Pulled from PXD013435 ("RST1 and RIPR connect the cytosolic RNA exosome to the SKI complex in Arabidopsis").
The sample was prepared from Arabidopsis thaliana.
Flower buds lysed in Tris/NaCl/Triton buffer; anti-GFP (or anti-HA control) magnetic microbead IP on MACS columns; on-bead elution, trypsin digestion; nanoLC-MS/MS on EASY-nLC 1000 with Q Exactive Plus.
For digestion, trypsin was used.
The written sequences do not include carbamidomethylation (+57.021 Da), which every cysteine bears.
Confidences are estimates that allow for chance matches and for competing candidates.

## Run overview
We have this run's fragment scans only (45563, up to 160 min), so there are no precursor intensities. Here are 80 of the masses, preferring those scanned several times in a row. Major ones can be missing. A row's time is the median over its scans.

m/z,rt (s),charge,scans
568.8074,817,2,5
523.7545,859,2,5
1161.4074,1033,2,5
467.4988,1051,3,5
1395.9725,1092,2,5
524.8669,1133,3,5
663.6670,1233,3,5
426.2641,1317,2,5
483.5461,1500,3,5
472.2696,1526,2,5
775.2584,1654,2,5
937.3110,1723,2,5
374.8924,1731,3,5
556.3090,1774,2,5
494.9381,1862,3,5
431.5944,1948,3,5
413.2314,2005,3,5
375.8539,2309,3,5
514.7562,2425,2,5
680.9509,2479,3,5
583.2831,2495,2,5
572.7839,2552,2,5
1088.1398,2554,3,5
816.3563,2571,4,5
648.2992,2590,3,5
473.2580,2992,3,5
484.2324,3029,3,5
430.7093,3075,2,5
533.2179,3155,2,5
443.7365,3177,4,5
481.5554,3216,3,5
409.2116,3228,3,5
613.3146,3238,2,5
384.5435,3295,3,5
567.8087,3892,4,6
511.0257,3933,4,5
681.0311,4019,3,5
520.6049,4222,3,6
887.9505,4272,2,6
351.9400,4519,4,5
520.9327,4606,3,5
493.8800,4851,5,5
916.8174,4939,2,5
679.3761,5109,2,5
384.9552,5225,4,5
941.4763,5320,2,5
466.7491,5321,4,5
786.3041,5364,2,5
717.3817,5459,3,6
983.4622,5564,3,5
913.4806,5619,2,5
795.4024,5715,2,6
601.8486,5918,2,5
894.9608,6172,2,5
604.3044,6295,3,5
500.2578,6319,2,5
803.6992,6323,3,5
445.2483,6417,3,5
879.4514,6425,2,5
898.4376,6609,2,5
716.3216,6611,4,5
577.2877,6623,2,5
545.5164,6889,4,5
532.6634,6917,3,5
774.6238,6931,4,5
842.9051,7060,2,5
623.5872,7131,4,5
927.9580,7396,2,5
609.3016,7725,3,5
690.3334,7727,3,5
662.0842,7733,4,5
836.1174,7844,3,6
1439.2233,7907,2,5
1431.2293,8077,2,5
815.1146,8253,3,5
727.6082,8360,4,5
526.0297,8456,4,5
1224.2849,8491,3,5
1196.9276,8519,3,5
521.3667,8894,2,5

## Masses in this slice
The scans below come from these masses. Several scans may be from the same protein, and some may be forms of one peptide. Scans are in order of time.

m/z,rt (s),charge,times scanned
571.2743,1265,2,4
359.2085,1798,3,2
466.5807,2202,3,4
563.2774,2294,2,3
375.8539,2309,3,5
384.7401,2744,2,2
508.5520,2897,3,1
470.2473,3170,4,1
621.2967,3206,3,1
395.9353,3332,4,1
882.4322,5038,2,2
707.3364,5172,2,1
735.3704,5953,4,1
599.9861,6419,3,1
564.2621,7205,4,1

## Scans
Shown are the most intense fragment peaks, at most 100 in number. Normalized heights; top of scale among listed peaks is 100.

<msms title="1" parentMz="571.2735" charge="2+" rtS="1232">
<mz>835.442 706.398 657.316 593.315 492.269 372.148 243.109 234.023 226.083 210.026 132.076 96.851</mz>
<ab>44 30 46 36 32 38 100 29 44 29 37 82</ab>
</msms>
Assignment: NQEITPHM(ox)R
Estimated probability: 85%
Lower-ranked matches: another sequence or form (confidence 15%)
Protein: NAD(P)H-quinone oxidoreductase subunit 2 B, chloroplastic (ndhB2, P0CC33)
Fragment matches: 657.32 y5, 243.11 b2, 372.15 b3, 492.27 y4-CH4SO, 593.32 y5-CH4SO, 706.40 y6-CH4SO, 835.44 y7-CH4SO, 226.08 b2-NH3

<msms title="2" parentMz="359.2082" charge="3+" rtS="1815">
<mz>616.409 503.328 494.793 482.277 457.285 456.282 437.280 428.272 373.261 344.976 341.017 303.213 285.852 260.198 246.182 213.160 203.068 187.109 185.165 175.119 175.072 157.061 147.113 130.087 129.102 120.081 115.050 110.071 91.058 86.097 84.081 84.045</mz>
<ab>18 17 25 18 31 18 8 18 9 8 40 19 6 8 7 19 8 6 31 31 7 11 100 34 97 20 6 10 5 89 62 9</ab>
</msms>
Assignment: SDEKLSIKR
Estimated probability: 99%
Lower-ranked matches: nothing close
Protein: Probable manganese-transporting ATPase PDR2 (PDR2, Q9LT02)
Fragment matches: 175.12 y1, 303.21 y2, 503.33 y4, 616.41 y5, 437.28 y7^2+, 494.79 y8^2+, 203.07 b2, 428.27 y7-H2O^2+, 175.07 a2, 84.05 imm E-H2O, 84.08 imm K-NH3, 86.10 imm L/I

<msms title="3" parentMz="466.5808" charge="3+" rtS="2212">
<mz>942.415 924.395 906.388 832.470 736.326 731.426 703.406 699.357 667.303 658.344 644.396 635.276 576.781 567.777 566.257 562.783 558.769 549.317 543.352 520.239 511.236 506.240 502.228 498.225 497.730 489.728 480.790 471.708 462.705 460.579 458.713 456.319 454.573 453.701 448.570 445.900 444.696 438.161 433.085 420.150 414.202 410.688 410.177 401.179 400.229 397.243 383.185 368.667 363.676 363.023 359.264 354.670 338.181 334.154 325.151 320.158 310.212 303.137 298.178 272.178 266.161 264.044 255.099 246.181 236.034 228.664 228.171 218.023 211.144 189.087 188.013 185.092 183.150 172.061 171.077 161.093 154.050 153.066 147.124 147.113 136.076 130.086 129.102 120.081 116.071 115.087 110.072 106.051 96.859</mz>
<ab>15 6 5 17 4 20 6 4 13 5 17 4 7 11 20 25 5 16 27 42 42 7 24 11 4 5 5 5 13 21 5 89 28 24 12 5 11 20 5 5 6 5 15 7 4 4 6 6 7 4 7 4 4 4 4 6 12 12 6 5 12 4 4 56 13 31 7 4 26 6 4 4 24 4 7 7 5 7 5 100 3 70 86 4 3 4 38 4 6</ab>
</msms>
Assignment: no peptide assigned

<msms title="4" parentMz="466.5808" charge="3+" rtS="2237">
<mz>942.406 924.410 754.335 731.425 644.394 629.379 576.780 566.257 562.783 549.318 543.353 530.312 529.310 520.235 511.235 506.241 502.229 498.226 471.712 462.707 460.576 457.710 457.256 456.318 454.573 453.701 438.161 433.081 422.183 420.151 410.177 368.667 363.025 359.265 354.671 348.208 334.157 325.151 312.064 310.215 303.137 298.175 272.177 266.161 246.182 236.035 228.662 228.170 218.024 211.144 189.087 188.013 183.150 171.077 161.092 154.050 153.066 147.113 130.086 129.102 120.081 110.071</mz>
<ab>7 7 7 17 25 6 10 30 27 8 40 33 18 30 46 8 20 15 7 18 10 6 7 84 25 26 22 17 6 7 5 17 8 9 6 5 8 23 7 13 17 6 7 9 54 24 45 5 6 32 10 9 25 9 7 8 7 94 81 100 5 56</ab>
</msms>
Assignment: unassigned

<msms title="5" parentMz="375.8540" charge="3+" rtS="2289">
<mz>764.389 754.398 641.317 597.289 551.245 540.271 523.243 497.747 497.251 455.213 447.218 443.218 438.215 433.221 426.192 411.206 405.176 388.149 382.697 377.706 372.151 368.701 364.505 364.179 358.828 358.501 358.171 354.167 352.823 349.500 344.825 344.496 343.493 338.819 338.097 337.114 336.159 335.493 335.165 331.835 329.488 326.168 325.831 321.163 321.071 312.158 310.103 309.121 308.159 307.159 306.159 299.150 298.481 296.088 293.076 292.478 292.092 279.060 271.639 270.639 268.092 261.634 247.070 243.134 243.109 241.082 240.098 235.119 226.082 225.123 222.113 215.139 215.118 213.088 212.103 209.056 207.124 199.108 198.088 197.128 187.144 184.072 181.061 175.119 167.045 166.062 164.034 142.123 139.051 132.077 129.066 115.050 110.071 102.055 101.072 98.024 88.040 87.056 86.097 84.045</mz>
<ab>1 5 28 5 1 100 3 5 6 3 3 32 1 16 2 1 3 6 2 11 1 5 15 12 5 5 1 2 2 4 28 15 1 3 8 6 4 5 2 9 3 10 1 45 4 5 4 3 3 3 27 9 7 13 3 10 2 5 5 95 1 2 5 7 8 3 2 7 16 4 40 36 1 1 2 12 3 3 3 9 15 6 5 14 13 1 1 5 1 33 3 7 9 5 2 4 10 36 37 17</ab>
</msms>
Against scan 1, the neutral mass is about 15.99 Da lighter. Shared peaks include that scan's b2 and b3. Moved by the same mass: that scan's y5 to 641.32.
Assignment: NQEITPHMR
Estimated probability: 99%
Lower-ranked matches: nothing close
Protein: NAD(P)H-quinone oxidoreductase subunit 2 B, chloroplastic (ndhB2, P0CC33)
Fragment matches: 175.12 y1, 306.16 y2, 443.22 y3, 222.11 y3^2+, 540.27 y4, 270.64 y4^2+, 641.32 y5, 321.16 y5^2+, 754.40 y6, 377.71 y6^2+, 243.11 b2, 372.15 b3, 426.19 y3-NH3, 523.24 y4-NH3, 312.16 y5-H2O^2+, 368.70 y6-H2O^2+, 433.22 y7-H2O^2+, 497.25 y8-H2O^2+, 497.75 y8-NH3^2+, 226.08 b2-NH3, 87.06 a1, 187.14 int IT-CO, 197.13 int IT-H2O, 199.11 int TP, 207.12 int PH-CO, 215.14 int IT, 225.12 int EI-H2O, 235.12 int PH, 243.13 int EI, 84.05 imm E-H2O, 86.10 imm L/I, 101.07 imm Q, 102.06 imm E, 110.07 imm H

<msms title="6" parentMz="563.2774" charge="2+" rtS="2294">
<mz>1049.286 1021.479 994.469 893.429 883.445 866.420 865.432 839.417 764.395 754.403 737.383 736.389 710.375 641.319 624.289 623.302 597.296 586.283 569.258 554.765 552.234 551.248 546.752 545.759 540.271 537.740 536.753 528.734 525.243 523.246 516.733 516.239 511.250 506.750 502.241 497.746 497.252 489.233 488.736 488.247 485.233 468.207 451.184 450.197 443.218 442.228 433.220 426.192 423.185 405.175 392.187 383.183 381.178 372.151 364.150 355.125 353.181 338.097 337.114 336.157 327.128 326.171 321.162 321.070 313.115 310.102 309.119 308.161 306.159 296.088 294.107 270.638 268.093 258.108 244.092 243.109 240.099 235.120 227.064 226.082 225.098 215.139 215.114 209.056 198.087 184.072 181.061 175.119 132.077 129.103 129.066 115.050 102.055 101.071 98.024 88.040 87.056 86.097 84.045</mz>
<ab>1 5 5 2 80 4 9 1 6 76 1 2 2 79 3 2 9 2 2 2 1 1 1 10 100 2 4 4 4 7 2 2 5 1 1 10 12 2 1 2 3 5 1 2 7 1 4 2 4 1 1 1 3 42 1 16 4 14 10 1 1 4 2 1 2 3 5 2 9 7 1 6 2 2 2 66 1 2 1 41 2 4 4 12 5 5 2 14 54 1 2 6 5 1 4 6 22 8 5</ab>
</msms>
The same neutral mass as scan 5, at another charge and at about the same time. Recurring here: scan 5's y1, y2, y3, y4, y4^2+, y5, y5^2+ and y6.
Assignment: NQEITPHMR
Estimated probability: 99%
Lower-ranked matches: nothing close
Protein: NAD(P)H-quinone oxidoreductase subunit 2 B, chloroplastic (ndhB2, P0CC33)
Fragment matches: 175.12 y1, 306.16 y2, 443.22 y3, 540.27 y4, 270.64 y4^2+, 641.32 y5, 321.16 y5^2+, 754.40 y6, 883.45 y7, 442.23 y7^2+, 243.11 b2, 372.15 b3, 485.23 b4, 586.28 b5, 426.19 y3-NH3, 523.25 y4-NH3, 623.30 y5-H2O, 624.29 y5-NH3, 736.39 y6-H2O, 737.38 y6-NH3, 865.43 y7-H2O, 866.42 y7-NH3, 433.22 y7-H2O^2+, 994.47 y8-NH3, 497.25 y8-H2O^2+, 497.75 y8-NH3^2+, 225.10 b2-H2O, 226.08 b2-NH3, 355.13 b3-NH3, 468.21 b4-NH3, 569.26 b5-NH3, 87.06 a1, 215.11 a2, 554.77 parent-NH3^2+, 215.14 int IT, 235.12 int PH, 240.10 int QE-H2O, 258.11 int QE, 84.05 imm E-H2O, 86.10 imm L/I, 101.07 imm Q, 102.06 imm E

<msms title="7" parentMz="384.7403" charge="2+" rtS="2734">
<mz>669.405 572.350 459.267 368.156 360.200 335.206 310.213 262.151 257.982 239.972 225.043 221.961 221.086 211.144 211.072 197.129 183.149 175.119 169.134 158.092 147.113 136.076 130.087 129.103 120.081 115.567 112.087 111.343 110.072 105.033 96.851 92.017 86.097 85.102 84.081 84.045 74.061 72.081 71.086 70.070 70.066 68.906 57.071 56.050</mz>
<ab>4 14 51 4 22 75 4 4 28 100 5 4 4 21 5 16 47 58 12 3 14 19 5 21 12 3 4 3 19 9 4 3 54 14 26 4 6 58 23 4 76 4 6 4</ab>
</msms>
Assignment: VPIVGQR
Estimated probability: 95%
Lower-ranked matches: nothing close
Protein: Probable manganese-transporting ATPase PDR2 (PDR2, Q9LT02)
Fragment matches: 175.12 y1, 360.20 y3, 459.27 y4, 572.35 y5, 669.41 y6, 335.21 y6^2+, 197.13 b2, 310.21 b3, 158.09 y1-NH3, 169.13 a2, 183.15 int PI-CO, 211.14 int PI, 70.07 imm P, 72.08 imm V, 84.05 imm Q-NH3, 86.10 imm L/I, 112.09 imm R-NH3

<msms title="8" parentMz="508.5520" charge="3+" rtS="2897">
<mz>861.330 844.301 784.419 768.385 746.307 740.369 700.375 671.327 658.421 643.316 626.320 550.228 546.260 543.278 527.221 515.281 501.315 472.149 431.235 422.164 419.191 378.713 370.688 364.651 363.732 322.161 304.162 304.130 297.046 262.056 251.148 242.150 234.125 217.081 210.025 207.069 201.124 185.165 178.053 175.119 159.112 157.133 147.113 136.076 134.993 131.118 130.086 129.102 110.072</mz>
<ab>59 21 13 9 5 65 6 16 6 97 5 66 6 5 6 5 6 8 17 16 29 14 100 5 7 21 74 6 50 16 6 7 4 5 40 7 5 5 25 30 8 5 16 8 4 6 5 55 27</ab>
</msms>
Assignment: QSRGDSDDIMDER
Estimated probability: 99%
Lower-ranked matches: nothing close
Protein: Transducin/WD40 repeat-like superfamily protein (TWD40-2, F4KIH8)
Fragment matches: 175.12 y1, 304.16 y2, 419.19 y3, 550.23 y4, 746.31 b7, 861.33 b8, 527.22 b5-NH3, 364.65 b7-H2O^2+, 844.30 b8-NH3, 422.16 b8-H2O^2+

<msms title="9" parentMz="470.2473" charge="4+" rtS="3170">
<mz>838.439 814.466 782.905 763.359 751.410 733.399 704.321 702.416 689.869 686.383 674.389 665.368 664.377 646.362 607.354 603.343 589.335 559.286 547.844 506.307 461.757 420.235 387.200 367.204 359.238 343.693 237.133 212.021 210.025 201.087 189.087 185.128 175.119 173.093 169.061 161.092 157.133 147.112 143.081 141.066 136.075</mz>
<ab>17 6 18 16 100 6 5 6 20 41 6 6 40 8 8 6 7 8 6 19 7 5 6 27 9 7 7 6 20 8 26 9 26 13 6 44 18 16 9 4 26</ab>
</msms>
Assignment: LAEGESDYKAKPTEAIR
Estimated probability: 99%
Lower-ranked matches: nothing close
Protein: Transducin/WD40 repeat-like superfamily protein (TWD40-2, F4KIH8)
Fragment matches: 175.12 y1, 359.24 y3, 589.34 y5, 686.38 y6, 343.69 y6^2+, 814.47 y7, 646.36 y11^2+, 689.87 y12^2+, 782.91 y14^2+, 185.13 b2, 157.13 a2, 136.08 imm Y

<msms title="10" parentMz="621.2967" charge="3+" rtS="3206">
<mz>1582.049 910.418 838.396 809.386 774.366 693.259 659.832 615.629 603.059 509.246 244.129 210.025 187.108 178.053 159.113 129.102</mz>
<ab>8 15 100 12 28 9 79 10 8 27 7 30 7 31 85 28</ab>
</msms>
Assignment: SVGANDPSSRAPVDGNYR
Estimated probability: 90%
Lower-ranked matches: nothing close
Protein: hypothetical protein (AT9943_LOCUS1679, A0A7G2DXE0)
Fragment matches: 509.25 y4, 659.83 y12^2+, 774.37 y14^2+, 838.40 y16^2+, 187.11 b2, 244.13 b3, 159.11 a2, 615.63 parent-NH3^3+

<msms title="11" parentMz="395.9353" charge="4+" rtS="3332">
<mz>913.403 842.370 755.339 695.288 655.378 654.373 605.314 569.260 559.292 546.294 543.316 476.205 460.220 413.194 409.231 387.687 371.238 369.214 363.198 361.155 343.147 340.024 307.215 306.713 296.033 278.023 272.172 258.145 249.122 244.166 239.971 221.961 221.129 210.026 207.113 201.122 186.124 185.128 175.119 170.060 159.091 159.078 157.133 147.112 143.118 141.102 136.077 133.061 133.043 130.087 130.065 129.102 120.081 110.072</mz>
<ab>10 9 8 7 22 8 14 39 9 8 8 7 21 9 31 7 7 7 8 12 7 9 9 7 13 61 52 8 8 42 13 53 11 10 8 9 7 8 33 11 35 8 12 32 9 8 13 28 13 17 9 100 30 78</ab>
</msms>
Assignment: LACHSVASWCHPR
Estimated probability: 99%
Lower-ranked matches: nothing close
Protein: Transducin/WD40 repeat-like superfamily protein (TWD40-2, F4KIH8)
Fragment matches: 175.12 y1, 272.17 y2, 409.23 y3, 755.34 y5, 842.37 y6, 913.40 y7, 185.13 b2, 157.13 a2, 258.15 int SVA, 110.07 imm H, 133.04 imm C(cam), 159.09 imm W

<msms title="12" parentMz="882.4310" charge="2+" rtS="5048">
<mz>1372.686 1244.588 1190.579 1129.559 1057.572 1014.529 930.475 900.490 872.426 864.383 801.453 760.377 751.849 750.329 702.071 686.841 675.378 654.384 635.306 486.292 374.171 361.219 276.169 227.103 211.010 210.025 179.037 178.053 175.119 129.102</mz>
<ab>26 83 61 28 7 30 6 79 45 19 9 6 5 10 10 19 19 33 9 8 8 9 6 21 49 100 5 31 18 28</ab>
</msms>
Assignment: (ac)-TTFKDDNPQSNLSVR
Estimated probability: 99%
Lower-ranked matches: nothing close
Protein: Probable purine permease (AN1_LOCUS8803, A0A654F0P9)
Fragment matches: 175.12 y1, 361.22 y3, 675.38 y6, 900.49 y8, 1014.53 y9, 1129.56 y10, 1244.59 y11, 1372.69 y12, 686.84 y12^2+, 760.38 y13^2+, 635.31 b5, 750.33 b6, 864.38 b7, 227.10 b2-H2O, 374.17 b3-H2O, 276.17 int FK

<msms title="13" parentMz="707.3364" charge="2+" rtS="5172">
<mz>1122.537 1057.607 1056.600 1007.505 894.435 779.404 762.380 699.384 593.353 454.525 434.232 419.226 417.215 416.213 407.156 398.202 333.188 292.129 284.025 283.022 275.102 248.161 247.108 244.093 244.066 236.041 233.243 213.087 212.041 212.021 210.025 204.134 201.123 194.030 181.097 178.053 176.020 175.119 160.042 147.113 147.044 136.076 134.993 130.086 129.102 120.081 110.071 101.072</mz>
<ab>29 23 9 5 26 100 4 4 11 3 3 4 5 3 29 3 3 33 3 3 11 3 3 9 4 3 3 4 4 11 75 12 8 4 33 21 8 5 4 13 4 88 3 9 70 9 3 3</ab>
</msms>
Assignment: YQDLDPTFTGTR
Estimated probability: 99%
Lower-ranked matches: nothing close
Protein: Alpha-soluble NSF attachment protein 2 (ASNAP2, Q9SPE6)
Fragment matches: 175.12 y1, 333.19 y3, 434.23 y4, 779.40 y7, 894.44 y8, 1007.51 y9, 1122.54 y10, 292.13 b2, 407.16 b3, 762.38 y7-NH3, 275.10 b2-NH3, 213.09 int DP, 244.09 int QD, 101.07 imm Q, 120.08 imm F, 136.08 imm Y

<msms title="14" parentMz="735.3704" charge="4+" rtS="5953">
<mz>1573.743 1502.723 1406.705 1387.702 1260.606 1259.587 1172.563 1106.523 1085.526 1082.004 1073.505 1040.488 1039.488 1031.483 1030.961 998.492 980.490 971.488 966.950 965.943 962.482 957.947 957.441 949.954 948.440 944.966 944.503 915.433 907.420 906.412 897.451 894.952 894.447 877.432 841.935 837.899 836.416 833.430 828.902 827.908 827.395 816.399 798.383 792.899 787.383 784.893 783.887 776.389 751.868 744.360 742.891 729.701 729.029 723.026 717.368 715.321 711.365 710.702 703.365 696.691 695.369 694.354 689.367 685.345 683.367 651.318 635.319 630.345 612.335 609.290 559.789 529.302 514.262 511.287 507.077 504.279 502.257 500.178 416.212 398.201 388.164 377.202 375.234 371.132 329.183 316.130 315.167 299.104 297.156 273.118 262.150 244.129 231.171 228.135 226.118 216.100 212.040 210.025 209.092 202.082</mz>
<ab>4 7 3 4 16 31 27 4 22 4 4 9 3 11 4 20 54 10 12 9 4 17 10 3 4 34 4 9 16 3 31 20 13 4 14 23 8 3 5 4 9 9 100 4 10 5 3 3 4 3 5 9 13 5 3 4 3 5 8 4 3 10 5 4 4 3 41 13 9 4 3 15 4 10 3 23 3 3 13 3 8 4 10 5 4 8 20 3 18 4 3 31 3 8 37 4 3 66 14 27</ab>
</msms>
Assignment: unassigned

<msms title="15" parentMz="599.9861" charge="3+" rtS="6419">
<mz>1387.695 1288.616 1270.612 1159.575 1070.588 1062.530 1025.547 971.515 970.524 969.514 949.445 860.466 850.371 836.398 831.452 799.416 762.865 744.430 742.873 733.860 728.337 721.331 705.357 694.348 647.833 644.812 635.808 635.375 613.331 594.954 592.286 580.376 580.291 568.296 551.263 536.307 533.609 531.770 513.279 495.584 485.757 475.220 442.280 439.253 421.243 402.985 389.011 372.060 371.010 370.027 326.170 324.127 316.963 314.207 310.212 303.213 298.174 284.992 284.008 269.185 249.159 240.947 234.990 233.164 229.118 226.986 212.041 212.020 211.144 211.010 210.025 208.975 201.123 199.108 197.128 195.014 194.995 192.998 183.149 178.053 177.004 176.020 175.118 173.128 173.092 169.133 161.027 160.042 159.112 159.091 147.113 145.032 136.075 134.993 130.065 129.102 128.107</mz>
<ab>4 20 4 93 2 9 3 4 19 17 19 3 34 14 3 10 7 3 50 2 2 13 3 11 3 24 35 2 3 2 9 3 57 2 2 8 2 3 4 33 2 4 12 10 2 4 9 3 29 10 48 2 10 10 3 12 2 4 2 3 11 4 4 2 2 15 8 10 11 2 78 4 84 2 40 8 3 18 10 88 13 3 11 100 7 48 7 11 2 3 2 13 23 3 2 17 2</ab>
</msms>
Assignment: SLLPVEPLVEECEKR
Estimated probability: 99%
Lower-ranked matches: nothing close
Protein: Clathrin heavy chain 2 (CHC2, Q0WLB5)
Fragment matches: 175.12 y1, 303.21 y2, 592.29 y4, 721.33 y5, 850.37 y6, 949.45 y7, 475.22 y7^2+, 1062.53 y8, 531.77 y8^2+, 1159.58 y9, 580.29 y9^2+, 1288.62 y10, 644.81 y10^2+, 1387.70 y11, 694.35 y11^2+, 742.87 y12^2+, 495.58 y12^3+, 799.42 y13^2+, 201.12 b2, 314.21 b3, 1270.61 y10-H2O, 635.81 y10-H2O^2+, 733.86 y12-H2O^2+, 173.13 a2, 169.13 int PV-CO, 183.15 int LP-CO, 197.13 int PV, 211.14 int LP, 229.12 int VE, 310.21 int LPV, 326.17 int PVE, 439.25 int LPVE, 536.31 int PVEPL, 568.30 int PLVEE, 635.38 int PVEPLV

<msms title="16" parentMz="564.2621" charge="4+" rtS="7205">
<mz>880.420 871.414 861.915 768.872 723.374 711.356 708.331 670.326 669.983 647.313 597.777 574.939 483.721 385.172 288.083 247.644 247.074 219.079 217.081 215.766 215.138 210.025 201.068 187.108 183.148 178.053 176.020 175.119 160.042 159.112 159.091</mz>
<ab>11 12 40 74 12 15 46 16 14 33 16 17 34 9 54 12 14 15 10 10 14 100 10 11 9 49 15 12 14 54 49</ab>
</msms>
Assignment: MDGDLWDKVLDENNDYRR
Estimated probability: 99%
Lower-ranked matches: nothing close
Protein: Clathrin heavy chain 2 (CHC2, Q0WLB5)
Fragment matches: 175.12 y1, 247.64 y3^2+, 483.72 y7^2+, 597.78 y9^2+, 647.31 y10^2+, 711.36 y11^2+, 768.87 y12^2+, 861.92 y13^2+, 574.94 y13^3+, 669.98 y16^3+, 708.33 y17^3+, 247.07 b2, 219.08 a2, 288.08 int DGD, 159.09 imm W

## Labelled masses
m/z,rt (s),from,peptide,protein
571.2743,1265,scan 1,NQEITPHM(ox)R,ndhB2
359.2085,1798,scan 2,SDEKLSIKR,PDR2
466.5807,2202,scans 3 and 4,not assigned,-
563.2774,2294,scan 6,NQEITPHMR,ndhB2
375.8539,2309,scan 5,NQEITPHMR,ndhB2
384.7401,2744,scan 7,VPIVGQR,PDR2
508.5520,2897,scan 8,QSRGDSDDIMDER,TWD40-2
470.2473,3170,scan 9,LAEGESDYKAKPTEAIR,TWD40-2
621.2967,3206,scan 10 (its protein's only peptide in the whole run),SVGANDPSSRAPVDGNYR,hypothetical protein (A0A7G2DXE0) (rests on one peptide)
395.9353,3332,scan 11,LACHSVASWCHPR,TWD40-2
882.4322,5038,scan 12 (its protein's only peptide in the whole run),(ac)-TTFKDDNPQSNLSVR,Probable purine permease (A0A654F0P9) (rests on one peptide)
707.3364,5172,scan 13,YQDLDPTFTGTR,ASNAP2
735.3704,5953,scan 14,not assigned,-
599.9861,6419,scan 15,SLLPVEPLVEECEKR,CHC2
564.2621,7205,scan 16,MDGDLWDKVLDENNDYRR,CHC2

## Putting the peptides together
- Scans 2 and 7: 2 peptides of Probable manganese-transporting ATPase PDR2 (PDR2, Q9LT02). These scans cover residues 323-338 of its 1179 residues.
- Scans 8, 9 and 11: 3 peptides of Transducin/WD40 repeat-like superfamily protein (TWD40-2, F4KIH8). These scans cover residues 67-83, 310-322 and 828-840 of its 1377 residues.
- Scans 15 and 16: 2 peptides of Clathrin heavy chain 2 (CHC2, Q0WLB5). These scans cover residues 852-866 and 965-982 of its 1703 residues.